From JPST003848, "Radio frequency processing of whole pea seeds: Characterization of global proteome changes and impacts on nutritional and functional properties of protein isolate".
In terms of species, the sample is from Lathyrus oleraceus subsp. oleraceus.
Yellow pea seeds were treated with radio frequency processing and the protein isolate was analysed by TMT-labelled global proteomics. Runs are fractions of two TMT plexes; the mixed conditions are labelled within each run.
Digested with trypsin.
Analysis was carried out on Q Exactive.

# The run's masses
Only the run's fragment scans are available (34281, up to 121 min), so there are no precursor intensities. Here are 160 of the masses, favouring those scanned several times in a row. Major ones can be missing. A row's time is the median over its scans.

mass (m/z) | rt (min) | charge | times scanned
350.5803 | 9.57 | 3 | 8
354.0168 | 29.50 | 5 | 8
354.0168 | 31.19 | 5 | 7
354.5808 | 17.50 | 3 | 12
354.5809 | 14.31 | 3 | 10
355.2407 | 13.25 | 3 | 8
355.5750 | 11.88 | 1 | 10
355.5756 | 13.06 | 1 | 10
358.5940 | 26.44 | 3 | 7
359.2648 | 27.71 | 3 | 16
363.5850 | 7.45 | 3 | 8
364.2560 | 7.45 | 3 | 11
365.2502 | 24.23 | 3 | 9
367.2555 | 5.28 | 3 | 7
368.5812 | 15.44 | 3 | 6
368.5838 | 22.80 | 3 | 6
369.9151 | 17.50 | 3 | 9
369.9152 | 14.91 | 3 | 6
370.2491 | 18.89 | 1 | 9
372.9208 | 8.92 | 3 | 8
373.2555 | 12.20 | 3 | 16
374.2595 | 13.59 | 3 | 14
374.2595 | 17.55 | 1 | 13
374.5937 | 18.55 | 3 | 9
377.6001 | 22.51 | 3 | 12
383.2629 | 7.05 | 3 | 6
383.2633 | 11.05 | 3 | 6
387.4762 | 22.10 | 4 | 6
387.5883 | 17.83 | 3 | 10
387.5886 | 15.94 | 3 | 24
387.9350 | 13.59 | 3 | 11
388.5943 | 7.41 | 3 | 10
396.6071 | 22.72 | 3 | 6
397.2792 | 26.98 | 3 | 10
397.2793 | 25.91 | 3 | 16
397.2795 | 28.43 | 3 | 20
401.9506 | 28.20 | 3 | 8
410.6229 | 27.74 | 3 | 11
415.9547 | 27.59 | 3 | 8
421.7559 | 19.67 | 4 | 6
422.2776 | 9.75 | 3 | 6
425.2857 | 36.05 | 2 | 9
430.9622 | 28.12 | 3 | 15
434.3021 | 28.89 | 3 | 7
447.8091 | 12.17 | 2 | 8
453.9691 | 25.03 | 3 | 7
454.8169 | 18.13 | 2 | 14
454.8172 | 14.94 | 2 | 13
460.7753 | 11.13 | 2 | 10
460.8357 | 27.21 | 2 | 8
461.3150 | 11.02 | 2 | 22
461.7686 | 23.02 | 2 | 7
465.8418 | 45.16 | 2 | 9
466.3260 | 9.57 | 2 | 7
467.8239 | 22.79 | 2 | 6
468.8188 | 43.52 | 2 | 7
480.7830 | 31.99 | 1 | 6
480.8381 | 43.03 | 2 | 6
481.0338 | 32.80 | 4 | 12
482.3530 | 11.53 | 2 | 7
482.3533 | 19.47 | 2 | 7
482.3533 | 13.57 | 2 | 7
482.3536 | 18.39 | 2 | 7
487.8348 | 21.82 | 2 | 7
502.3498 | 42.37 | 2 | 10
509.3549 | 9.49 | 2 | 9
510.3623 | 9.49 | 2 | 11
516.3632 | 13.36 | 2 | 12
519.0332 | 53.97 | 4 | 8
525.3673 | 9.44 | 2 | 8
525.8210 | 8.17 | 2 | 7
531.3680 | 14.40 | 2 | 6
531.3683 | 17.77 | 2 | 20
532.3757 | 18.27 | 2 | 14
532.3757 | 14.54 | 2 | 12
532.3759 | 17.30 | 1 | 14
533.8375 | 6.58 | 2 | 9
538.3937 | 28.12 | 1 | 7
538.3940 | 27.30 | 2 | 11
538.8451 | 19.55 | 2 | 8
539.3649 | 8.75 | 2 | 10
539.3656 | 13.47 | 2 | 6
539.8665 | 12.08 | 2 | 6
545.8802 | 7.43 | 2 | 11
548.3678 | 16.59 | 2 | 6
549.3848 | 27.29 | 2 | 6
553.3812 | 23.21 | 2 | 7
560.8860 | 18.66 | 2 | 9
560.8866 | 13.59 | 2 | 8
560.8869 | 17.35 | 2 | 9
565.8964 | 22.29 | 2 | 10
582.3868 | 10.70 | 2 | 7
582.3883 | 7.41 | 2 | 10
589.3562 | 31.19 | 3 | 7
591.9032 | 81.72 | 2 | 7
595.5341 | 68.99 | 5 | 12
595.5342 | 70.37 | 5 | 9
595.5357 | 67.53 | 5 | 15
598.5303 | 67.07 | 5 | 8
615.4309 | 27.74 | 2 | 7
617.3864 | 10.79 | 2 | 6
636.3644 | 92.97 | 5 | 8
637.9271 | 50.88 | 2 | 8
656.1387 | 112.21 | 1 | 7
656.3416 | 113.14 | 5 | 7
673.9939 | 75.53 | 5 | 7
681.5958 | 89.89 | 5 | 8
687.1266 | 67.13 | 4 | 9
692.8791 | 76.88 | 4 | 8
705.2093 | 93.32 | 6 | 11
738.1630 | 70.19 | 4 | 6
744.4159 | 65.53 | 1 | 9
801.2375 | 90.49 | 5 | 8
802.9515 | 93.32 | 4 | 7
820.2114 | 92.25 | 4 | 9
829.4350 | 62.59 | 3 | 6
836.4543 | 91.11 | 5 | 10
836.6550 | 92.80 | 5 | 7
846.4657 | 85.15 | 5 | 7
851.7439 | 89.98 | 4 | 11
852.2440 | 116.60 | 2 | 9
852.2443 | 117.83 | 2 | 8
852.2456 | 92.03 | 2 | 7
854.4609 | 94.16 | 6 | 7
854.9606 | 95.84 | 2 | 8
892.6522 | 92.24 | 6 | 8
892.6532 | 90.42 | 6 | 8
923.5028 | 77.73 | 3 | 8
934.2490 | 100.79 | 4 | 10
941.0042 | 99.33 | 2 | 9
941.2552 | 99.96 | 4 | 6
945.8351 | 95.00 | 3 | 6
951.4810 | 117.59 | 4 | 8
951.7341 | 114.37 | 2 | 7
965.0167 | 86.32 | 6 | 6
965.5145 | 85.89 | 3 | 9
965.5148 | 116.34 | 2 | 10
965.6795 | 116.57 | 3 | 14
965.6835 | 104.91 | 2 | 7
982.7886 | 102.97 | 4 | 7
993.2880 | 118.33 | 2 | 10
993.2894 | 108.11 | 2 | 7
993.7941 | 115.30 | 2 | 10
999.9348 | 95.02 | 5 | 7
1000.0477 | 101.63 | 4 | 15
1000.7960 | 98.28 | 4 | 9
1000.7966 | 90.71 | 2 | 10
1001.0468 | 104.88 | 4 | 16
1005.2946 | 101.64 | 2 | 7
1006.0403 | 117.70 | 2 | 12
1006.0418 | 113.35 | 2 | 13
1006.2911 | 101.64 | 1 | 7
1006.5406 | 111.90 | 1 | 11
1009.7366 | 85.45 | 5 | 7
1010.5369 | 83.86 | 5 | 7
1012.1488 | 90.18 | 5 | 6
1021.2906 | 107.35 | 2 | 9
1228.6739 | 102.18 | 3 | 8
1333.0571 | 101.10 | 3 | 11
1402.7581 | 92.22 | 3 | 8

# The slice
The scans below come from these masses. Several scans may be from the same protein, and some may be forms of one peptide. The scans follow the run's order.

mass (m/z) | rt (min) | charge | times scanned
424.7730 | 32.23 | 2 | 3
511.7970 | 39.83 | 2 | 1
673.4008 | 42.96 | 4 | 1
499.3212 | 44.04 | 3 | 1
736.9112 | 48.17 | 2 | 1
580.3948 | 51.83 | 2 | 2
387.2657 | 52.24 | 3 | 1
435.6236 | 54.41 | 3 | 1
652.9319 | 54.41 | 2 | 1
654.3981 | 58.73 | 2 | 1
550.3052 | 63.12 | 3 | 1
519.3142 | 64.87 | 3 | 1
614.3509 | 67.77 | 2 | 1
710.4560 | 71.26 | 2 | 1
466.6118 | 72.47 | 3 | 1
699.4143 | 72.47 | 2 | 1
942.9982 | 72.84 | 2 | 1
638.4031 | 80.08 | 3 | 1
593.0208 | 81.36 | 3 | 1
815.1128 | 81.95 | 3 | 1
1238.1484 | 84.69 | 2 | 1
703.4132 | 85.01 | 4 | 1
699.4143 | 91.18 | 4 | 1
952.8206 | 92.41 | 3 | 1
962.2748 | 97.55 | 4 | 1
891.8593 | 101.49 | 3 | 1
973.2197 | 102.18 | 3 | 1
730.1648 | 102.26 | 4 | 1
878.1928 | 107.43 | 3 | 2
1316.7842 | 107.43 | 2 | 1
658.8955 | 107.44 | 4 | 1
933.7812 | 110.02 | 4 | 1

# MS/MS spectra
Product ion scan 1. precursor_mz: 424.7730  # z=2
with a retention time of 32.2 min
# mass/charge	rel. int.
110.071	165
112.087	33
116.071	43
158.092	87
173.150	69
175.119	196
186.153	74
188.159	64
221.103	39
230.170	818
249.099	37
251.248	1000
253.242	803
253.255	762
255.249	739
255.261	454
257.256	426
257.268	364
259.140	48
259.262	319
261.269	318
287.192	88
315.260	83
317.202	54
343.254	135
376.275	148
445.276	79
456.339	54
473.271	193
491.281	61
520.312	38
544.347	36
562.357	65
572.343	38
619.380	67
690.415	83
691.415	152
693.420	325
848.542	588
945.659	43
Fragment matches: none
Potential peptides: no reliable match

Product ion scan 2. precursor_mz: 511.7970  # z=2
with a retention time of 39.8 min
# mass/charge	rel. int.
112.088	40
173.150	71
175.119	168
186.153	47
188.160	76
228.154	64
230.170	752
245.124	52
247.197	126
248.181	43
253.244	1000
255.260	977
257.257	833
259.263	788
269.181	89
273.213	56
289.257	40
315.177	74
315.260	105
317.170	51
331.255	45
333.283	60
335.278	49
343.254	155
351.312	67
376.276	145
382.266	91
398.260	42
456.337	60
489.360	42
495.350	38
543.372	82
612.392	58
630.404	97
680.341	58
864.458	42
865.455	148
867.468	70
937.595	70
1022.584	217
Fragment matches: 175.119: y1 +R, 680.341: y6, 343.254: b1 +[TMT6plex]-I, 456.337: b2 +L, 543.372: b3 +S, 630.404: b4 +S, 245.124: y2-NH3, 612.392: b4-H2O, 315.260: a1, 1022.584: prec, 112.088: R-NH3 immonium, 230.170: whole tag
Potential peptides:
#1 [TMT6plex]-ILSSMSR - highly likely

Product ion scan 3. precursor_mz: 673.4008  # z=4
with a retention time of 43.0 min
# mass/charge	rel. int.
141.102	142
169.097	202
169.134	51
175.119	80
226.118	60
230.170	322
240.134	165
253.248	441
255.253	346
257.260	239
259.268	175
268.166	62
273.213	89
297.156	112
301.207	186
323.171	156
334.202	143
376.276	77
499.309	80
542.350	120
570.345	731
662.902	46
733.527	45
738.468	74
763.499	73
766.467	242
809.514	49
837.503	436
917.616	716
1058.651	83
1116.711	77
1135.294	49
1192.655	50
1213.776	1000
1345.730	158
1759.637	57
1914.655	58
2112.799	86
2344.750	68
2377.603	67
Fragment matches: 376.276: y1 +K[TMT6plex], 733.527: y2 +K[TMT6plex], 917.616: y4 +PS, 1116.711: y6 +AQ, 1213.776: y7 +P, 301.207: b1 +[TMT6plex]-A, 499.309: b3 +PT, 570.345: b4 +A, 766.467: b6 +PV, 837.503: b7 +A, 662.902: y8-NH3^2, 273.213: a1, 542.350: a4, 738.468: a6, 141.102: int(AP-CO), 169.097: int(AP), 226.118: int(QP), 240.134: int(APA), 268.166: int(APV), 297.156: int(QPA), 230.170: whole tag
Potential peptides:
#1 [TMT6plex]-APTAPVAPAATATQPAQPSK[TMT6plex]K[TMT6plex] - almost certain

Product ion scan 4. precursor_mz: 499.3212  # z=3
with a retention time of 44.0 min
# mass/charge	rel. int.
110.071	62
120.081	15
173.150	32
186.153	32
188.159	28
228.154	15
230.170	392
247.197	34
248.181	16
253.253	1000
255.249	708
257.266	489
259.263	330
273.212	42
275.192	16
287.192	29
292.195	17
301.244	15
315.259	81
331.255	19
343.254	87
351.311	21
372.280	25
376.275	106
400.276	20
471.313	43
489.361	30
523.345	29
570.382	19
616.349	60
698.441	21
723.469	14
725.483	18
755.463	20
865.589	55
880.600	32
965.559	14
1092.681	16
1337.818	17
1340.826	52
Fragment matches: 376.275: y1 +K[TMT6plex], 523.345: y2 +F, 880.600: y3 +K[TMT6plex], 287.192: b1 +[TMT6plex]-G, 400.276: b2 +L, 616.349: b4 +TD, 372.280: a2, 120.081: F immonium, 230.170: whole tag
Potential peptides:
#1 [TMT6plex]-GLTDK[TMT6plex]FK[TMT6plex] - more likely than not

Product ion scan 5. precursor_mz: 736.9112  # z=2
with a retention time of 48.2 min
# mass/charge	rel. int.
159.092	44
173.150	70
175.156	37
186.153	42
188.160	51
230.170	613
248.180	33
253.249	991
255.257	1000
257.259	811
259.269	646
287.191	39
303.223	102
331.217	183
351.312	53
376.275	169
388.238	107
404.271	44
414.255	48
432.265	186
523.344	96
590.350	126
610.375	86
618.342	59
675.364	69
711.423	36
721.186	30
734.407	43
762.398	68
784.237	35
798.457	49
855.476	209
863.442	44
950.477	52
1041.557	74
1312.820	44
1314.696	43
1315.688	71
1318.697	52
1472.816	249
Fragment matches: 376.275: y1 +K[TMT6plex], 523.344: y2 +F, 610.375: y3 +S, 711.423: y4 +T, 798.457: y5 +S, 855.476: y6 +G, 1041.557: y7 +W, 331.217: b1 +[TMT6plex]-T, 432.265: b2 +T, 618.342: b3 +W, 675.364: b4 +G, 762.398: b5 +S, 863.442: b6 +T, 950.477: b7 +S, 414.255: b2-H2O, 303.223: a1, 404.271: a2, 590.350: a3, 734.407: a5, 1472.816: prec, 159.092: W immonium, 230.170: whole tag
Potential peptides:
#1 [TMT6plex]-TTWGSTSFK[TMT6plex] - almost certain

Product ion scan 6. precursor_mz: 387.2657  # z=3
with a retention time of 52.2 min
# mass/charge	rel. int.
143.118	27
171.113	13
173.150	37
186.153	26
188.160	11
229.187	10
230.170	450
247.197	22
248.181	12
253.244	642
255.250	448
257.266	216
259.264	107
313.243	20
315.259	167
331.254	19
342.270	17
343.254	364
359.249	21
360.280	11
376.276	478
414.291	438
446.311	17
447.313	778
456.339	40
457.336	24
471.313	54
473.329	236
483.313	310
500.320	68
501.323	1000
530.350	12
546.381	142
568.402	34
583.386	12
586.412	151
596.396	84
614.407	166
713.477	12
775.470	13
Fragment matches: 376.276: y1 +K[TMT6plex], 447.313: y2 +A, 546.381: y3 +V, 343.254: b1 +[TMT6plex]-L, 414.291: b2 +A, 501.323: b3 +S, 614.407: b4 +I, 713.477: b5 +V, 359.249: y1-NH3, 483.313: b3-H2O, 596.396: b4-H2O, 315.259: a1, 473.329: a3, 586.412: a4, 143.118: int(VA-CO), 171.113: int(VA), 230.170: whole tag
Potential peptides:
#1 [TMT6plex]-LASIVAK[TMT6plex] - almost certain

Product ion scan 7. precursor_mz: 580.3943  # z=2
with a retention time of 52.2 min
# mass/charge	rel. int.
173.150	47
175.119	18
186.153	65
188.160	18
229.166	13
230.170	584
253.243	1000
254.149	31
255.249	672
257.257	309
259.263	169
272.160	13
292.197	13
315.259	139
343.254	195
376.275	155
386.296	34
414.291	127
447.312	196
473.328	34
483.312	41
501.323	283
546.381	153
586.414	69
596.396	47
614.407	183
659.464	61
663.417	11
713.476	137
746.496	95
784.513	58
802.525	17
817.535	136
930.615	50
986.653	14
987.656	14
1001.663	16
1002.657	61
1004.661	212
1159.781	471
The same neutral mass as scan 6, in a different charge state and at about the same time. Shared peaks include that scan's b1, b2, b3, b4, b5, y1, y2 and y3.
Fragment matches: 376.275: y1 +K[TMT6plex], 447.312: y2 +A, 546.381: y3 +V, 659.464: y4 +I, 746.496: y5 +S, 817.535: y6 +A, 343.254: b1 +[TMT6plex]-L, 414.291: b2 +A, 501.323: b3 +S, 614.407: b4 +I, 713.476: b5 +V, 784.513: b6 +A, 483.312: b3-H2O, 596.396: b4-H2O, 315.259: a1, 386.296: a2, 473.328: a3, 586.414: a4, 1159.781: prec, 254.149: int(ASI-H2O), 272.160: int(ASI), 230.170: whole tag
Potential peptides:
#1 [TMT6plex]-LASIVAK[TMT6plex] - almost certain

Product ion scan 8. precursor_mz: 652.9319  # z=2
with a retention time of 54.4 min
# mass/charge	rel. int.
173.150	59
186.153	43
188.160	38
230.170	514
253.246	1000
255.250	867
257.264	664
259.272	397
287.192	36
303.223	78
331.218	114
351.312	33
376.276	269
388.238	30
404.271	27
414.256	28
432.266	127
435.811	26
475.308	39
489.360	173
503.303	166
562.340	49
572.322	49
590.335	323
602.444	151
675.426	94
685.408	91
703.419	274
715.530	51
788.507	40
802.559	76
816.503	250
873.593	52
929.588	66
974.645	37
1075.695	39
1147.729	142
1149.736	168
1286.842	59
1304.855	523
Fragment matches: 376.276: y1 +K[TMT6plex], 489.360: y2 +L, 602.444: y3 +L, 715.530: y4 +L, 802.559: y5 +S, 873.593: y6 +A, 974.645: y7 +T, 331.218: b1 +[TMT6plex]-T, 432.266: b2 +T, 503.303: b3 +A, 590.335: b4 +S, 703.419: b5 +L, 816.503: b6 +L, 929.588: b7 +L, 414.256: b2-H2O, 572.322: b4-H2O, 685.408: b5-H2O, 303.223: a1, 404.271: a2, 475.308: a3, 562.340: a4, 675.426: a5, 788.507: a6, 1304.855: prec, 230.170: whole tag
Potential peptides:
#1 [TMT6plex]-TTASLLLK[TMT6plex] - almost certain

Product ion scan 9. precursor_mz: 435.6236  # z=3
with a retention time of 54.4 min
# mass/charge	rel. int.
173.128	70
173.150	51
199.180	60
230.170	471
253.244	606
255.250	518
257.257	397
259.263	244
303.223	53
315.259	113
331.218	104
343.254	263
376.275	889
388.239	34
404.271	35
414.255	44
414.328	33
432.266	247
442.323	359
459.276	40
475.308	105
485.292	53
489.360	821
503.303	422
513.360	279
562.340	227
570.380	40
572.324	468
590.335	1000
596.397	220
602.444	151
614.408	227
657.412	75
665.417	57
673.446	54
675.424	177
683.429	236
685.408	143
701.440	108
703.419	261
Same neutral mass as scan 8, in a different charge state and at about the same time. The peaks in common include scan 8's b1, b2, b3, b4, b5, y1, y2 and y3.
Fragment matches: 376.275: y1 +K[TMT6plex], 489.360: y2 +L, 602.444: y3 +L, 331.218: b1 +[TMT6plex]-T, 432.266: b2 +T, 503.303: b3 +A, 590.335: b4 +S, 703.419: b5 +L, 414.255: b2-H2O, 485.292: b3-H2O, 572.324: b4-H2O, 685.408: b5-H2O, 303.223: a1, 404.271: a2, 475.308: a3, 562.340: a4, 675.424: a5, 230.170: whole tag
Potential peptides:
#1 [TMT6plex]-TTASLLLK[TMT6plex] - almost certain

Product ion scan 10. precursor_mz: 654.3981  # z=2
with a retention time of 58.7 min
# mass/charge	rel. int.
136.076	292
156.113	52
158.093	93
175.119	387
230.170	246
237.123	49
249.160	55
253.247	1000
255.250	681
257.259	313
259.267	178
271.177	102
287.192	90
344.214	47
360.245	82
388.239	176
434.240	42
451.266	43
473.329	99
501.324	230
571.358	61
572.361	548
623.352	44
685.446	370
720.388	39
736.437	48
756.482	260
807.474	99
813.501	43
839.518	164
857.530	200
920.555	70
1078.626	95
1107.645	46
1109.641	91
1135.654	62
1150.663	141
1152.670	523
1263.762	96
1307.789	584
Fragment matches: 175.119: y1 +R, 451.266: y3 +YL, 623.352: y5 +AT, 736.437: y6 +L, 807.474: y7 +A, 920.555: y8 +I, 287.192: b1 +[TMT6plex]-G, 388.239: b2 +T, 501.324: b3 +I, 572.361: b4 +A, 685.446: b5 +L, 756.482: b6 +A, 857.530: b7 +T, 158.093: y1-NH3, 271.177: y2-NH3, 434.240: y3-NH3, 839.518: b7-H2O, 360.245: a2, 473.329: a3, 1307.789: prec, 136.076: Y immonium, 230.170: whole tag
Potential peptides:
#1 [TMT6plex]-GTIALATYLR - almost certain

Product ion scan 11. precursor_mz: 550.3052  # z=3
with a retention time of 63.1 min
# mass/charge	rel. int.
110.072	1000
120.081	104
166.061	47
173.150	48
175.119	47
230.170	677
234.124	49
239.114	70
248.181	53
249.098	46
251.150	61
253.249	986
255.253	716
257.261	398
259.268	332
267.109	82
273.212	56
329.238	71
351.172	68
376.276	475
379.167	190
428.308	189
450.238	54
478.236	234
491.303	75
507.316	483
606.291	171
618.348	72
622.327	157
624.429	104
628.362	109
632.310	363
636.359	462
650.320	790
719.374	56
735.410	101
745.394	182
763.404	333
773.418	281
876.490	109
Fragment matches: 376.276: y1 +K[+229.1629], 507.316: y2 +M, 636.359: y3 +E, 773.418: y4 +H, 379.167: b1 +[+229.1629]-C[+45.9877], 478.236: b2 +V, 650.320: b4 +AT, 763.404: b5 +L, 876.490: b6 +L, 618.348: y3-H2O, 632.310: b4-H2O, 745.394: b5-H2O, 351.172: a1, 450.238: a2, 622.327: a4, 735.410: a5, 239.114: int(HE-CO), 249.098: int(HE-H2O), 251.150: int(LH), 267.109: int(HE), 110.072: H immonium, 230.170: whole tag
Potential peptides:
#1 [+229.1629]-C[+45.9877]VATLLHEMK[+229.1629] - highly likely

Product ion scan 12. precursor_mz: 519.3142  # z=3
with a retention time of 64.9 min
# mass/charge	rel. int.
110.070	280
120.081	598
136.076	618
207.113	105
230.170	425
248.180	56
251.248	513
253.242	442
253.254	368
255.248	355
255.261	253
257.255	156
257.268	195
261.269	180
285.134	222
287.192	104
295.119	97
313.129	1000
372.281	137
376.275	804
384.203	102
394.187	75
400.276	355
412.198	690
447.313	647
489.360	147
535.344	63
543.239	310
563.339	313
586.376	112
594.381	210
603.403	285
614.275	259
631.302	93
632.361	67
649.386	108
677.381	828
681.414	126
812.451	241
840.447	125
Fragment matches: 376.275: y1 +K[TMT6plex], 489.360: y2 +L, 603.403: y3 +N, 287.192: b1 +[TMT6plex]-G, 400.276: b2 +L, 563.339: b3 +Y, 677.381: b4 +N, 840.447: b5 +Y, 586.376: y3-NH3, 372.281: a2, 535.344: a3, 649.386: a4, 812.451: a5, 136.076: Y immonium, 230.170: whole tag
Potential peptides:
#1 [TMT6plex]-GLYNYLNLK[TMT6plex] - almost certain

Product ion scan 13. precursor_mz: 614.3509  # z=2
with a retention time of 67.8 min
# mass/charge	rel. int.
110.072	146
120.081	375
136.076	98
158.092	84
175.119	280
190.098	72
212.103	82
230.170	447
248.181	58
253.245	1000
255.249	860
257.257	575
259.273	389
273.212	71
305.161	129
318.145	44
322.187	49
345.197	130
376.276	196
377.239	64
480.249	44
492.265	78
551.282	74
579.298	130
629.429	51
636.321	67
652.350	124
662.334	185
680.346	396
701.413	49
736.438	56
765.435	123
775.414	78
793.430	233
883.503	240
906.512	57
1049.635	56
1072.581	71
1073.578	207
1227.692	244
Fragment matches: 175.119: y1 +R, 322.187: y2 +F, 736.438: y6, 883.503: y7 +F, 345.197: b1 +[TMT6plex]-D, 492.265: b2 +F, 579.298: b3 +S, 680.346: b4 +T, 793.430: b5 +L, 906.512: b6 +I, 158.092: y1-NH3, 305.161: y2-NH3, 662.334: b4-H2O, 775.414: b5-H2O, 652.350: a4, 765.435: a5, 1227.692: prec, 120.081: F immonium, 230.170: whole tag
Potential peptides:
#1 [TMT6plex]-DFSTLIFR - almost certain

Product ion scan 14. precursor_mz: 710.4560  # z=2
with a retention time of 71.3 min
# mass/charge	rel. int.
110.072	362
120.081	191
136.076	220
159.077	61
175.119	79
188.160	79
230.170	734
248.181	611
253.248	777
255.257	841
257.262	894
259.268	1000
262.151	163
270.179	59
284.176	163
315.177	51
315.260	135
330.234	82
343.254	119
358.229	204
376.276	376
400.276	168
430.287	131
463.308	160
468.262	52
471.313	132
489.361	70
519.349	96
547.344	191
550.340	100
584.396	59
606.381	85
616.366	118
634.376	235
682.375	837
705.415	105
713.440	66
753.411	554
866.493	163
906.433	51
Fragment matches: 376.276: y1 +K[TMT6plex], 489.361: y2 +L, 358.229: b1 +[TMT6plex]-Q, 471.313: b2 +I, 584.396: b3 +I, 713.440: b4 +E, 330.234: a1, 120.081: F immonium, 230.170: whole tag
Potential peptides:
#1 [TMT6plex]-QIIEAFLK[TMT6plex] - highly likely

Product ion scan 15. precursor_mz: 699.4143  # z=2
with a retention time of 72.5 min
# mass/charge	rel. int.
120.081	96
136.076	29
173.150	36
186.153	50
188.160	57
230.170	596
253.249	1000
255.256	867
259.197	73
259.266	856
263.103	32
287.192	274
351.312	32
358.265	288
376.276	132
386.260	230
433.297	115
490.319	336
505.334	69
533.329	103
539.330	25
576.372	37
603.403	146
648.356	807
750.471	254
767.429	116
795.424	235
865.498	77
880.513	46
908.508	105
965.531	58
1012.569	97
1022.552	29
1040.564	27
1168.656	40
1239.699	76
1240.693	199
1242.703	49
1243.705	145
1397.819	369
Fragment matches: 376.276: y1 +K[TMT6plex], 433.297: y2 +G, 490.319: y3 +G, 603.403: y4 +L, 750.471: y5 +F, 865.498: y6 +D, 1012.569: y7 +F, 287.192: b1 +[TMT6plex]-G, 386.260: b2 +V, 533.329: b3 +F, 648.356: b4 +D, 795.424: b5 +F, 908.508: b6 +L, 965.531: b7 +G, 1022.552: b8 +G, 259.197: a1, 358.265: a2, 505.334: a3, 767.429: a5, 880.513: a6, 1397.819: prec, 263.103: int(FD), 120.081: F immonium, 230.170: whole tag
Potential peptides:
#1 [TMT6plex]-GVFDFLGGK[TMT6plex] - almost certain

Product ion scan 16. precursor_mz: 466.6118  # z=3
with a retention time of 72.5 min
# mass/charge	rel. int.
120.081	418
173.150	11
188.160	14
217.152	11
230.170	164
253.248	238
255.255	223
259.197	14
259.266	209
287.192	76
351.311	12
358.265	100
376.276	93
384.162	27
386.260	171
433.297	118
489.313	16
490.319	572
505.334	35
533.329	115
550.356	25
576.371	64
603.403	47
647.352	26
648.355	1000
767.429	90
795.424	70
Same neutral mass as scan 15, at another charge and at about the same time. Shared peaks include that scan's b2, b3, b4, b5, y1, y2, y3 and y4.
Fragment matches: 376.276: y1 +K[TMT6plex], 433.297: y2 +G, 217.152: y2^2, 490.319: y3 +G, 603.403: y4 +L, 287.192: b1 +[TMT6plex]-G, 386.260: b2 +V, 533.329: b3 +F, 648.355: b4 +D, 795.424: b5 +F, 259.197: a1, 358.265: a2, 505.334: a3, 767.429: a5, 120.081: F immonium, 230.170: whole tag
Potential peptides:
#1 [TMT6plex]-GVFDFLGGK[TMT6plex] - almost certain

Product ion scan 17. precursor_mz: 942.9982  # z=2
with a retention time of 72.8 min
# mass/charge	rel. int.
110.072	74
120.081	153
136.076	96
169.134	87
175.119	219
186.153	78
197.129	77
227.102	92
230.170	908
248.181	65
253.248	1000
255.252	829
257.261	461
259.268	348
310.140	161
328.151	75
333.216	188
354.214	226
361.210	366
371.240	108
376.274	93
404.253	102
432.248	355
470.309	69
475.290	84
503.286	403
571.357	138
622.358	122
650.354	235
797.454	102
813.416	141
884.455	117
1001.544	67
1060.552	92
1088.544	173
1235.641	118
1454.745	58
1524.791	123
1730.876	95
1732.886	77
Fragment matches: 175.119: y1 +R, 371.240: y3 +PV, 470.309: y4 +V, 571.357: y5 +T, 797.454: y7 +PE, 1001.544: y9 +GF, 1235.641: y11 +YA, 1524.791: y14 +AAF, 361.210: b1 +[TMT6plex]-M, 432.248: b2 +A, 503.286: b3 +A, 650.354: b4 +F, 813.416: b5 +Y, 884.455: b6 +A, 1088.544: b8 +GF, 354.214: y3-NH3, 333.216: a1, 404.253: a2, 475.290: a3, 622.358: a4, 1060.552: a8, 169.134: int(VP-CO), 197.129: int(VP), 227.102: int(PE), 310.140: int(PET-H2O), 328.151: int(PET), 120.081: F immonium, 136.076: Y immonium, 230.170: whole tag
Potential peptides:
#1 [TMT6plex]-MAAFYAGFPETVPVR - almost certain

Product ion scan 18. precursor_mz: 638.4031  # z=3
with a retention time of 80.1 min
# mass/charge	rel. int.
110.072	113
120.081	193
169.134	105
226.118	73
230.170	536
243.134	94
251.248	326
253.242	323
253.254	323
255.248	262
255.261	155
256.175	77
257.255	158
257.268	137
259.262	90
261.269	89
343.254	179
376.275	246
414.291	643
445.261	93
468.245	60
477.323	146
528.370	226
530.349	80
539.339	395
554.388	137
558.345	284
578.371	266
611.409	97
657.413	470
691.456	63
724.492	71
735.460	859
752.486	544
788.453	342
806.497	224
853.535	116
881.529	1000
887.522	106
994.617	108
Fragment matches: 539.339: y2 +K[TMT6plex]Y, 735.460: y4 +PV, 806.497: y5 +A, 343.254: b1 +[TMT6plex]-L, 414.291: b2 +A, 752.486: b5 +PQL, 881.529: b6 +E, 994.617: b7 +I, 724.492: a5, 853.535: a6, 226.118: int(PQ), 243.134: int(LE), 468.245: int(PQLE), 554.388: int(PVK[TMT6plex]), 230.170: whole tag
Potential peptides:
#1 [TMT6plex]-LAPQLEILAPVK[TMT6plex]Y - almost certain

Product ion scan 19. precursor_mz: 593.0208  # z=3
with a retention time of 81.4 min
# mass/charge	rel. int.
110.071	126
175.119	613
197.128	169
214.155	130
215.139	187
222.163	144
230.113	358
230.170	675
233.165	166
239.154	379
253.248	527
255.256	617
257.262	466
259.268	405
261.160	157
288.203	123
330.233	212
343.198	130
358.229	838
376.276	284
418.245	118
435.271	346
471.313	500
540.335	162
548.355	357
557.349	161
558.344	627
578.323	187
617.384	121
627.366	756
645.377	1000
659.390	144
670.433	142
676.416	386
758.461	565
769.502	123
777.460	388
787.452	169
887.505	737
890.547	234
Fragment matches: 175.119: y1 +R, 288.203: y2 +L, 435.271: y3 +F, 548.355: y4 +I, 676.416: y5 +Q, 777.460: y6 +T, 890.547: y7 +L, 358.229: b1 +[TMT6plex]-Q, 471.313: b2 +I, 558.344: b3 +S, 645.377: b4 +S, 758.461: b5 +L, 887.505: b6 +E, 418.245: y3-NH3, 659.390: y5-NH3, 540.335: b3-H2O, 627.366: b4-H2O, 330.233: a1, 617.384: a4, 197.128: int(LT-H2O), 215.139: int(LT), 230.113: int(TQ), 233.165: int(IF-CO), 261.160: int(IF), 343.198: int(LTQ), 230.170: whole tag
Potential peptides:
#1 [TMT6plex]-QISSLELTQIFLR - almost certain

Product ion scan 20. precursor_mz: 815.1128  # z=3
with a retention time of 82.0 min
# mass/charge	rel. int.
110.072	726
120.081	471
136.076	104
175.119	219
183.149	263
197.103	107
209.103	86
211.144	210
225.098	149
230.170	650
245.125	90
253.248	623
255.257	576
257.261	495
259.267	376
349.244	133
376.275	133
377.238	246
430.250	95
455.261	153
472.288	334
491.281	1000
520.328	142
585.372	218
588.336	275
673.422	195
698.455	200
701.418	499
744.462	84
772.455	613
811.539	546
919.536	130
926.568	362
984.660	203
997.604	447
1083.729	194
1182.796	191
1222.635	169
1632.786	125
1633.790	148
Fragment matches: 175.119: y1 +R, 472.288: y4 +PIS, 585.372: y5 +L, 698.455: y6 +I, 811.539: y7 +L, 926.568: y8 +D, 997.604: y9 +A, 377.238: b1 +[TMT6plex]-F, 491.281: b2 +N, 588.336: b3 +P, 701.418: b4 +L, 772.455: b5 +A, 1222.635: b9, 1632.786: b13, 245.125: y2-NH3, 455.261: y4-NH3, 349.244: a1, 673.422: a4, 744.462: a5, 183.149: int(PL-CO), 197.103: int(SH-CO), 209.103: int(HA), 211.144: int(PL), 225.098: int(SH), 110.072: H immonium, 120.081: F immonium, 230.170: whole tag, 1633.790: b13 M+1
Potential peptides:
#1 [TMT6plex]-FNPLAFTSDSHADLILPISR - almost certain

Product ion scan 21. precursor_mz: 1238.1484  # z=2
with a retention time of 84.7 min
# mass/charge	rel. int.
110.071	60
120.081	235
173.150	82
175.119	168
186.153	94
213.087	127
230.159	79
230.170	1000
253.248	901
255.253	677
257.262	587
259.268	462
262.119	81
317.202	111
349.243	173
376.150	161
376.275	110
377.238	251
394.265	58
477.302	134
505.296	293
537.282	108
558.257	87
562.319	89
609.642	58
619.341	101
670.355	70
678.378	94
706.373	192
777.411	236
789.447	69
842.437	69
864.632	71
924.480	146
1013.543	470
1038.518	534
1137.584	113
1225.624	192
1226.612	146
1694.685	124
Fragment matches: 175.119: y1 +R, 537.282: y5, 1013.543: y9, 1225.624: y11 +PD, 377.238: b1 +[TMT6plex]-F, 505.296: b2 +Q, 562.319: b3 +G, 619.341: b4 +G, 706.373: b5 +S, 777.411: b6 +A, 924.480: b7 +F, 1038.518: b8 +N, 1137.584: b9 +V, 349.243: a1, 477.302: a2, 678.378: a5, 376.150: int(PDY), 120.081: F immonium, 230.170: whole tag
Potential peptides:
#1 [TMT6plex]-FQGGSAFNVIPDYVTIGGTFR - almost certain

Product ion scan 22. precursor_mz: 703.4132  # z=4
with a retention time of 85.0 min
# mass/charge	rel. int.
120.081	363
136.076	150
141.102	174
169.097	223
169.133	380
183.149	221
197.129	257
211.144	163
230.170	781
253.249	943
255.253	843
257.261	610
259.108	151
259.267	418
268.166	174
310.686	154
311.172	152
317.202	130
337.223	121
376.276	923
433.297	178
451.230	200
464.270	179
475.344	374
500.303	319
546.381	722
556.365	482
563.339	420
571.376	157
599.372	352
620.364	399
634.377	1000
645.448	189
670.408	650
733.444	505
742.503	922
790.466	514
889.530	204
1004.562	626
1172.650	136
Fragment matches: 376.276: y1 +K[TMT6plex], 475.344: y2 +V, 546.381: y3 +A, 645.448: y4 +V, 742.503: y5 +P, 317.202: b1 +[TMT6plex]-S, 464.270: b2 +F, 563.339: b3 +V, 634.377: b4 +A, 733.444: b5 +V, 790.466: b6 +G, 889.530: b7 +V, 1004.562: b8 +D, 1172.650: b10 +PA, 141.102: int(PA-CO), 169.097: int(PA), 169.133: int(PV-CO), 183.149: int(IP-CO), 197.129: int(PV), 211.144: int(IP), 268.166: int(PVA), 311.172: int(GVGP), 120.081: F immonium, 230.170: whole tag
Potential peptides:
#1 [TMT6plex]-SFVAVGVDPAIM[Oxidation]GVGPAAAIPVAVK[TMT6plex] - almost certain

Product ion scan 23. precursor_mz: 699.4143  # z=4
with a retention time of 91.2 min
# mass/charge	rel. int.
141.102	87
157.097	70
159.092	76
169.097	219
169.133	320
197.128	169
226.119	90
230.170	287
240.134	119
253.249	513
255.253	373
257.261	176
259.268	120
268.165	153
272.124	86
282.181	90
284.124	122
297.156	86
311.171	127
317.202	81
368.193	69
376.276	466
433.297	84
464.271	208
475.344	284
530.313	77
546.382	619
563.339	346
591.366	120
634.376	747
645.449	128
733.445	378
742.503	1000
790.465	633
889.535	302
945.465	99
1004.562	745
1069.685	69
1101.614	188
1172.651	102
Against scan 22, this peptide measures about 16.00 Da lighter. Recurring here: that scan's b7, b8, b10, y1, y2, y3, y4 and y5.
Fragment matches: 376.276: y1 +K[TMT6plex], 475.344: y2 +V, 546.382: y3 +A, 645.449: y4 +V, 742.503: y5 +P, 317.202: b1 +[TMT6plex]-S, 464.271: b2 +F, 563.339: b3 +V, 634.376: b4 +A, 733.445: b5 +V, 790.465: b6 +G, 889.535: b7 +V, 1004.562: b8 +D, 1101.614: b9 +P, 1172.651: b10 +A, 141.102: int(PA-CO), 157.097: int(VG), 169.097: int(PA), 169.133: int(PV-CO), 197.128: int(PV), 226.119: int(GPA), 240.134: int(PAA), 268.165: int(PVA), 272.124: int(GVD), 282.181: int(PAI), 284.124: int(DPA), 297.156: int(GPAA), 311.171: int(GVGP), 230.170: whole tag
Potential peptides:
#1 [TMT6plex]-SFVAVGVDPAIMGVGPAAAIPVAVK[TMT6plex] - almost certain

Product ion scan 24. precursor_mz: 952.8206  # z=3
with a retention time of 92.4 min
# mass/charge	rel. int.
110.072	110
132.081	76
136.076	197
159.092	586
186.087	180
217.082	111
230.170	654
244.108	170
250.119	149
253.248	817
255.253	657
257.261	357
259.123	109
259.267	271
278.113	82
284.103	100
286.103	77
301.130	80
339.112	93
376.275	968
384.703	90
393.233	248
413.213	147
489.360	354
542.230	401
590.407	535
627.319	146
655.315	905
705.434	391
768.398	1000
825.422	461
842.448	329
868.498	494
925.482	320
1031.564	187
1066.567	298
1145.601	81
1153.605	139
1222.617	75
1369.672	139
Fragment matches: 376.275: y1 +K[+229.1629], 489.360: y2 +I, 590.407: y3 +T, 705.434: y4 +D, 868.498: y5 +Y, 1031.564: y6 +Y, 1145.601: y7 +N, 393.233: b1 +[+229.1629]-Y, 542.230: b2 +C[+45.9877], 655.315: b3 +L, 768.398: b4 +L, 825.422: b5 +G, 1066.567: b7 +QL, 1153.605: b8 +S, 1369.672: b10 +SE, 1222.617: b9-H2O, 627.319: a3, 186.087: int(GQ), 217.082: int(SE), 244.108: int(GW), 250.119: int(NY-CO), 278.113: int(NY), 301.130: int(WN), 136.076: Y immonium, 159.092: W immonium, 230.170: whole tag
Potential peptides:
#1 [+229.1629]-YC[+45.9877]LLGQLSSEVGWNYYDTIK[+229.1629] - highly likely

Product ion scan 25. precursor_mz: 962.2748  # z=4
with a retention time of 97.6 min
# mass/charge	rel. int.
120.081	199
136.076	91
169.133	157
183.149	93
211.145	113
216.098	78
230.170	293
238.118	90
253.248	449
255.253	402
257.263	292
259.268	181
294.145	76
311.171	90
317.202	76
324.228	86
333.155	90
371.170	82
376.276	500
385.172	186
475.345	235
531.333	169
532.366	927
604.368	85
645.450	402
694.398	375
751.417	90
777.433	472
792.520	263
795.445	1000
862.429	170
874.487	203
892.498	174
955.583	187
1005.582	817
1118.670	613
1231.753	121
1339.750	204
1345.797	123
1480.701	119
Fragment matches: 376.276: y1 +K[TMT6plex], 475.345: y2 +V, 532.366: y3 +G, 645.450: y4 +I, 792.520: y5 +F, 955.583: y6 +Y, 1339.750: y10, 317.202: b1 +[TMT6plex]-S, 531.333: b3 +LT, 694.398: b4 +Y, 795.445: b5 +T, 892.498: b6 +P, 1005.582: b7 +L, 1118.670: b8 +L, 1231.753: b9 +I, 1345.797: b10 +N, 777.433: b5-H2O, 874.487: b6-H2O, 183.149: int(PL-CO), 211.145: int(PL), 216.098: int(SQ), 311.171: int(NPV), 324.228: int(PLL), 385.172: int(EPSA), 120.081: F immonium, 136.076: Y immonium, 230.170: whole tag
Potential peptides:
#1 [TMT6plex]-SLTYTPLLINPVSTASAFSQGEPSAEYFIGVK[TMT6plex] - almost certain

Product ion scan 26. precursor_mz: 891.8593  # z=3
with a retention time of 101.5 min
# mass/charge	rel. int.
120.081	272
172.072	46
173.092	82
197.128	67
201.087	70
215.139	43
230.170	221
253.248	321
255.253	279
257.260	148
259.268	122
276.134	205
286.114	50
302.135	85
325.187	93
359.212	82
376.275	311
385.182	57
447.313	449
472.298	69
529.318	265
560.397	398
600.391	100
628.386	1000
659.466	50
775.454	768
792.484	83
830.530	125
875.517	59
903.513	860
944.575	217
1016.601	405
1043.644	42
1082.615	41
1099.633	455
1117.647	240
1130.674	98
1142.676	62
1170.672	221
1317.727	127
Fragment matches: 376.275: y1 +K[TMT6plex], 447.313: y2 +A, 560.397: y3 +I, 659.466: y4 +V, 830.530: y6 +GN, 944.575: y7 +N, 1043.644: y8 +V, 1130.674: y9 +S, 359.212: b1 +[TMT6plex]-E, 472.298: b2 +L, 529.318: b3 +G, 628.386: b4 +V, 775.454: b5 +F, 903.513: b6 +Q, 1016.601: b7 +L, 1117.647: b8 +T, 1317.727: b10 +AE, 1099.633: b8-H2O, 1170.672: b9-H2O, 600.391: a4, 875.517: a6, 172.072: int(NG), 173.092: int(TA), 197.128: int(LT-H2O), 201.087: int(AE), 215.139: int(LT), 276.134: int(FQ), 286.114: int(NGN), 302.135: int(TAE), 385.182: int(VNGN), 120.081: F immonium, 230.170: whole tag
Potential peptides:
#1 [TMT6plex]-ELGVFQLTAELLSVNGNVIAK[TMT6plex] - almost certain

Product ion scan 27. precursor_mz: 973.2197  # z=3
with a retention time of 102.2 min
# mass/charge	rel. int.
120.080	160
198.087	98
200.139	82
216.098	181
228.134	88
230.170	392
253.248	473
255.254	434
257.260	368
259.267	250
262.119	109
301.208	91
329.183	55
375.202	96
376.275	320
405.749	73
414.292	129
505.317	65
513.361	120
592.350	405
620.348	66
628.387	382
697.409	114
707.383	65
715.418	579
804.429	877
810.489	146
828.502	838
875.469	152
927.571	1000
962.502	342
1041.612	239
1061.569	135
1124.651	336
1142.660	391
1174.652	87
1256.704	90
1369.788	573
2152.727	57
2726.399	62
Fragment matches: 376.275: y1 +K[TMT6plex], 505.317: y2 +E, 592.350: y3 +S, 707.383: y4 +D, 804.429: y5 +P, 875.469: y6 +A, 962.502: y7 +S, 1061.569: y8 +V, 1174.652: y9 +L, 301.208: b1 +[TMT6plex]-A, 414.292: b2 +L, 513.361: b3 +V, 628.387: b4 +D, 715.418: b5 +S, 828.502: b6 +L, 927.571: b7 +V, 1041.612: b8 +N, 1142.660: b9 +T, 1256.704: b10 +N, 1369.788: b11 +L, 697.409: b5-H2O, 810.489: b6-H2O, 1124.651: b9-H2O, 198.087: int(NT-H2O), 200.139: int(NL-CO), 216.098: int(NT), 228.134: int(NL), 262.119: int(FN), 329.183: int(TNL), 375.202: int(NLF), 120.080: F immonium, 230.170: whole tag
Potential peptides:
#1 [TMT6plex]-ALVDSLVNTNLFNILVSAPDSEK[TMT6plex] - almost certain

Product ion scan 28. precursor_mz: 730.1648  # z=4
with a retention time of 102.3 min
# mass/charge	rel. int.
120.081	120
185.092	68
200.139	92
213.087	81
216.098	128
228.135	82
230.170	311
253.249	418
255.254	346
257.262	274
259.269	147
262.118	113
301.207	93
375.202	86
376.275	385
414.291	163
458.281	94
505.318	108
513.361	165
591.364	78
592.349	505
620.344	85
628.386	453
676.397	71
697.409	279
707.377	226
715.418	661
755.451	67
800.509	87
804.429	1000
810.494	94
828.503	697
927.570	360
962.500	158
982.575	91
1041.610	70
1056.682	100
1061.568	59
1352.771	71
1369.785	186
The same neutral mass as scan 27, in a different charge state and at about the same time. Shared peaks include scan 27's b11, y1, y2, y3, y4, y5, y7 and y8.
Fragment matches: 376.275: y1 +K[TMT6plex], 505.318: y2 +E, 592.349: y3 +S, 707.377: y4 +D, 804.429: y5 +P, 962.500: y7 +SA, 1061.568: y8 +V, 301.207: b1 +[TMT6plex]-A, 414.291: b2 +L, 513.361: b3 +V, 628.386: b4 +D, 715.418: b5 +S, 828.503: b6 +L, 927.570: b7 +V, 1041.610: b8 +N, 1369.785: b11 +TNL, 697.409: b5-H2O, 810.494: b6-H2O, 1352.771: b11-NH3, 800.509: a6, 185.092: int(PD-CO), 200.139: int(NL-CO), 213.087: int(PD), 216.098: int(NT), 228.135: int(NL), 262.118: int(FN), 375.202: int(NLF), 120.081: F immonium, 230.170: whole tag
Potential peptides:
#1 [TMT6plex]-ALVDSLVNTNLFNILVSAPDSEK[TMT6plex] - almost certain

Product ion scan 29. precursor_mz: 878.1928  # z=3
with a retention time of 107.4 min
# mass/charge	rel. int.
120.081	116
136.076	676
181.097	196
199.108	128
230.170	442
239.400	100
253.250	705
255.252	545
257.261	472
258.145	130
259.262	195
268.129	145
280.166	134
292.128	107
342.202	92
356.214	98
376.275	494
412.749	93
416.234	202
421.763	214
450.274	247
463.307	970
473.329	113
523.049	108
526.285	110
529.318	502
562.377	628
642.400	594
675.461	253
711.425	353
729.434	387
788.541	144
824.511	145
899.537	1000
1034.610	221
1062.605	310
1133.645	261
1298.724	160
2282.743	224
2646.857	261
Fragment matches: 376.275: y1 +K[TMT6plex], 463.307: y2 +S, 562.377: y3 +V, 675.461: y4 +L, 788.541: y5 +L, 416.234: b2 +[TMT6plex]-DA, 529.318: b3 +L, 642.400: b4 +L, 729.434: b5 +S, 899.537: b7 +LG, 1062.605: b8 +Y, 1133.645: b9 +A, 711.425: b5-H2O, 824.511: b6-H2O, 1034.610: a8, 181.097: int(PT-H2O), 199.108: int(PT), 258.145: int(SLG), 292.128: int(GYA), 342.202: int(LDL), 526.285: int(PTVLD), 136.076: Y immonium, 230.170: whole tag
Potential peptides:
#1 [TMT6plex]-DALLSLGYAVSPTVLDLLVSK[TMT6plex] - almost certain

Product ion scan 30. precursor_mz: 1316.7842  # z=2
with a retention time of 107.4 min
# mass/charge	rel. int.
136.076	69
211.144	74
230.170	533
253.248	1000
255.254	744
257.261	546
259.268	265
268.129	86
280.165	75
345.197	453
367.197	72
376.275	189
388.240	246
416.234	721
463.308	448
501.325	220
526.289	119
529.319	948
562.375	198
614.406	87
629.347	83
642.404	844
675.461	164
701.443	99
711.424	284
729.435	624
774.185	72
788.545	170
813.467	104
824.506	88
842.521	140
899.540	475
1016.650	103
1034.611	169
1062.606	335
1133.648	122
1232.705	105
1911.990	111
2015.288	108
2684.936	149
Same neutral mass as scan 29, in a different charge state and at about the same time. The peaks in common include scan 29's b7, b8, b9, y1, y2, y3, y4 and y5.
Fragment matches: 376.275: y1 +K[TMT6plex], 463.308: y2 +S, 562.375: y3 +V, 675.461: y4 +L, 788.545: y5 +L, 1016.650: y7 +LD, 345.197: b1 +[TMT6plex]-D, 416.234: b2 +A, 529.319: b3 +L, 642.404: b4 +L, 729.435: b5 +S, 842.521: b6 +L, 899.540: b7 +G, 1062.606: b8 +Y, 1133.648: b9 +A, 1232.705: b10 +V, 711.424: b5-H2O, 824.506: b6-H2O, 388.240: a2, 501.325: a3, 614.406: a4, 701.443: a5, 1034.611: a8, 526.289: int(PTVLD), 136.076: Y immonium, 230.170: whole tag
Potential peptides:
#1 [TMT6plex]-DALLSLGYAVSPTVLDLLVSK[TMT6plex] - almost certain

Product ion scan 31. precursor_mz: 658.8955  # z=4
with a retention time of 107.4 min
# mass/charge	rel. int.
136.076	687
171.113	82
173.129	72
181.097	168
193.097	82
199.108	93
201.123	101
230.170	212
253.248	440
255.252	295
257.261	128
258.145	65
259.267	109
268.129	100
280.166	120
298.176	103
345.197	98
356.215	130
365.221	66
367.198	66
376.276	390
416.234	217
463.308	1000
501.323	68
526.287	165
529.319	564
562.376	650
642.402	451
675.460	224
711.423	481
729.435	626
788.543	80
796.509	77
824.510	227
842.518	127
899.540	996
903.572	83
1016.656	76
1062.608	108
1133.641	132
Same neutral mass as scan 30, in a different charge state and at about the same time. Shared peaks include that scan's b8, b9, y1, y2, y3, y4, y5 and y7.
Fragment matches: 376.276: y1 +K[TMT6plex], 463.308: y2 +S, 562.376: y3 +V, 675.460: y4 +L, 788.543: y5 +L, 903.572: y6 +D, 1016.656: y7 +L, 345.197: b1 +[TMT6plex]-D, 416.234: b2 +A, 529.319: b3 +L, 642.402: b4 +L, 729.435: b5 +S, 842.518: b6 +L, 899.540: b7 +G, 1062.608: b8 +Y, 1133.641: b9 +A, 711.423: b5-H2O, 824.510: b6-H2O, 501.323: a3, 171.113: int(LG), 173.129: int(LS-CO), 181.097: int(PT-H2O), 199.108: int(PT), 201.123: int(LS), 258.145: int(SLG), 280.166: int(PTV-H2O), 298.176: int(PTV), 526.287: int(PTVLD), 136.076: Y immonium, 230.170: whole tag
Potential peptides:
#1 [TMT6plex]-DALLSLGYAVSPTVLDLLVSK[TMT6plex] - almost certain

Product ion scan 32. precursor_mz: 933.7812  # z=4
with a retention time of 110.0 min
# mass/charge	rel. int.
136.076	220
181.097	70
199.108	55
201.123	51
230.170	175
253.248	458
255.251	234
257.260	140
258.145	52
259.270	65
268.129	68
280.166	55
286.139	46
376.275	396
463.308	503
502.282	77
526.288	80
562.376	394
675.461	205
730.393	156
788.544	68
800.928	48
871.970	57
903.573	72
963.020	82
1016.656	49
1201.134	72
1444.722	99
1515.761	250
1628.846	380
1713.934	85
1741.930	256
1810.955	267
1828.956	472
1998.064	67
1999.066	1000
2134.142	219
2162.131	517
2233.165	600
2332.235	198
Against scan 29, this peptide measures about 1099.54 Da heavier. The peaks in common include that scan's y1, y2, y3, y4 and y5. Moved by the same mass: scan 29's b2 to 1515.761 (b12 here), b3 to 1628.846 (b13 here), b4 to 1741.930 (b14 here), b5 to 1828.956 (b15 here), b7 to 1999.066 (b17 here).
Fragment matches: 376.275: y1 +K[TMT6plex], 463.308: y2 +S, 562.376: y3 +V, 675.461: y4 +L, 788.544: y5 +L, 903.573: y6 +D, 1016.656: y7 +L, 502.282: b3 +[TMT6plex]-SGQ, 730.393: b5 +ID, 1444.722: b11, 1515.761: b12 +A, 1628.846: b13 +L, 1741.930: b14 +L, 1828.956: b15 +S, 1999.066: b17 +LG, 2162.131: b18 +Y, 2233.165: b19 +A, 2332.235: b20 +V, 1810.955: b15-H2O, 963.020: b16-NH3^2, 1201.134: b21-H2O^2, 1713.934: a14, 2134.142: a18, 181.097: int(PT-H2O), 199.108: int(PT), 201.123: int(LS), 258.145: int(SLG), 268.129: int(SPT-H2O), 286.139: int(SPT), 526.288: int(PTVLD), 136.076: Y immonium, 230.170: whole tag
Potential peptides:
#1 [TMT6plex]-SGQIDSNELRDALLSLGYAVSPTVLDLLVSK[TMT6plex] - almost certain

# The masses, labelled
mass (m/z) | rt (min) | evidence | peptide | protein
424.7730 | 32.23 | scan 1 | unassigned | -
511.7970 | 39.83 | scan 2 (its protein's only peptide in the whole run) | [TMT6plex]-ILSSMSR | inorganic diphosphatase (A0A9D4YKK0) (rests on one peptide)
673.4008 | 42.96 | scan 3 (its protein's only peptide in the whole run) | [TMT6plex]-APTAPVAPAATATQPAQPSK[TMT6plex]K[TMT6plex] | Ribosomal protein L19 (A0A9D4WEF8) (rests on one peptide)
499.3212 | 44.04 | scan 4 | [TMT6plex]-GLTDK[TMT6plex]FK[TMT6plex] (uncertain) | EF-hand domain-containing protein (A0A9D4W9P4), if the peptide is right
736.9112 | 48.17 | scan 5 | [TMT6plex]-TTWGSTSFK[TMT6plex] | Amidase domain-containing protein (A0A9D4ZVD8)
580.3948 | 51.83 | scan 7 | [TMT6plex]-LASIVAK[TMT6plex] | 60S ribosomal protein L13a-4 (A0A9D5B1C1)
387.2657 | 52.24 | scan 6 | [TMT6plex]-LASIVAK[TMT6plex] | 60S ribosomal protein L13a-4 (A0A9D5B1C1)
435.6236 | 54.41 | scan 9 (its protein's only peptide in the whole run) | [TMT6plex]-TTASLLLK[TMT6plex] | DUF3700 domain-containing protein (A0A9D5BPE0) (rests on one peptide)
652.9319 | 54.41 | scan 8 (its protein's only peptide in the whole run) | [TMT6plex]-TTASLLLK[TMT6plex] | DUF3700 domain-containing protein (A0A9D5BPE0) (rests on one peptide)
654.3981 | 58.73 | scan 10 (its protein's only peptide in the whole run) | [TMT6plex]-GTIALATYLR | 60S ribosomal protein L21-2 (A0A9D4XPN1) (rests on one peptide)
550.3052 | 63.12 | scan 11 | [+229.1629]-C[+45.9877]VATLLHEMK[+229.1629] | acetyl-CoA C-acyltransferase (A0A9D4W455)
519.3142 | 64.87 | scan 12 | [TMT6plex]-GLYNYLNLK[TMT6plex] | Cytochrome P450 (A0A9D4XK08)
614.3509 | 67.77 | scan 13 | [TMT6plex]-DFSTLIFR | Cytochrome P450 (A0A9D4XK08)
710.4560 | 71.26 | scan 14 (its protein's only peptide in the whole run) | [TMT6plex]-QIIEAFLK[TMT6plex] | DEK-C domain-containing protein (A0A9D4ZUT0) (rests on one peptide)
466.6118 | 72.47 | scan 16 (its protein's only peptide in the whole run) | [TMT6plex]-GVFDFLGGK[TMT6plex] | Dehydrin (A0A9D5AE83) (rests on one peptide)
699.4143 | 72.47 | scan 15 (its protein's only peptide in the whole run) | [TMT6plex]-GVFDFLGGK[TMT6plex] | Dehydrin (A0A9D5AE83) (rests on one peptide)
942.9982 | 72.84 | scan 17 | [TMT6plex]-MAAFYAGFPETVPVR | acetyl-CoA C-acyltransferase (A0A9D4W455)
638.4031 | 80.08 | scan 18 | [TMT6plex]-LAPQLEILAPVK[TMT6plex]Y | 60S ribosomal protein L13a-4 (A0A9D5B1C1)
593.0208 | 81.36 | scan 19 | [TMT6plex]-QISSLELTQIFLR | Amidase domain-containing protein (A0A9D4ZVD8)
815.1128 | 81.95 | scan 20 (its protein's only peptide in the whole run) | [TMT6plex]-FNPLAFTSDSHADLILPISR | Peptide-N4-(N-acetyl-beta-glucosaminyl)asparagine amidase A (A0A9D4W040) (rests on one peptide)
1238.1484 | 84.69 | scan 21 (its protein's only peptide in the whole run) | [TMT6plex]-FQGGSAFNVIPDYVTIGGTFR | IAA-amino acid hydrolase ILR1-like 1 (A0A9D5ASI2) (rests on one peptide)
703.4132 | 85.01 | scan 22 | [TMT6plex]-SFVAVGVDPAIM[Oxidation]GVGPAAAIPVAVK[TMT6plex] | acetyl-CoA C-acyltransferase (A0A9D4W455)
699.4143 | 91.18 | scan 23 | [TMT6plex]-SFVAVGVDPAIMGVGPAAAIPVAVK[TMT6plex] | acetyl-CoA C-acyltransferase (A0A9D4W455)
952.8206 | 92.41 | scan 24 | [+229.1629]-YC[+45.9877]LLGQLSSEVGWNYYDTIK[+229.1629] | 60S ribosomal protein L13a-4 (A0A9D5B1C1)
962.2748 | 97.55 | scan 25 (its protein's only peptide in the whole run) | [TMT6plex]-SLTYTPLLINPVSTASAFSQGEPSAEYFIGVK[TMT6plex] | GLC7-interacting protein 2 (A0A9D5A4J5) (rests on one peptide)
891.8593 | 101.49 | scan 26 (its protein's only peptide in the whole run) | [TMT6plex]-ELGVFQLTAELLSVNGNVIAK[TMT6plex] | Seipin-1 (A0A9D4XY14) (rests on one peptide)
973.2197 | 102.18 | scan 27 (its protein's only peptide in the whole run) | [TMT6plex]-ALVDSLVNTNLFNILVSAPDSEK[TMT6plex] | Survival protein SurE-like phosphatase/nucleotidase domain-containing protein (A0A9D4XRL4) (rests on one peptide)
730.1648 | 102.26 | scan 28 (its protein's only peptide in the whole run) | [TMT6plex]-ALVDSLVNTNLFNILVSAPDSEK[TMT6plex] | Survival protein SurE-like phosphatase/nucleotidase domain-containing protein (A0A9D4XRL4) (rests on one peptide)
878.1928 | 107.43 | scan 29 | [TMT6plex]-DALLSLGYAVSPTVLDLLVSK[TMT6plex] | EF-hand domain-containing protein (A0A9D4W9P4)
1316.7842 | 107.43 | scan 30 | [TMT6plex]-DALLSLGYAVSPTVLDLLVSK[TMT6plex] | EF-hand domain-containing protein (A0A9D4W9P4)
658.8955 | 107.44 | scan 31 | [TMT6plex]-DALLSLGYAVSPTVLDLLVSK[TMT6plex] | EF-hand domain-containing protein (A0A9D4W9P4)
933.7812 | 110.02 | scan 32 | [TMT6plex]-SGQIDSNELRDALLSLGYAVSPTVLDLLVSK[TMT6plex] | EF-hand domain-containing protein (A0A9D4W9P4)

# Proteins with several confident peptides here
- Scans 5 and 19: 2 peptides of Amidase domain-containing protein (KIW84_071051, A0A9D4ZVD8). These scans cover residues 182-194 and 252-260 of its 634 residues.
- Scans 6, 7, 18 and 24: 3 peptides of 60S ribosomal protein L13a-4 (KIW84_034571, A0A9D5B1C1). These scans cover residues 24-30, 140-159 and 194-206 of its 206 residues.
- Scans 11, 17, 22 and 23: 3 peptides of acetyl-CoA C-acyltransferase (KIW84_061310, A0A9D4W455). These scans cover residues 121-135, 325-349 and 405-414 of its 464 residues.
- Scans 12 and 13: 2 peptides of Cytochrome P450 (KIW84_045014, A0A9D4XK08). These scans cover residues 99-107 and 140-147 of its 502 residues.
- Scans 29, 30, 31 and 32: 2 peptides of EF-hand domain-containing protein (KIW84_063504, A0A9D4W9P4). These scans cover residues 222-252 of its 310 residues. Scan 4 may belong here too.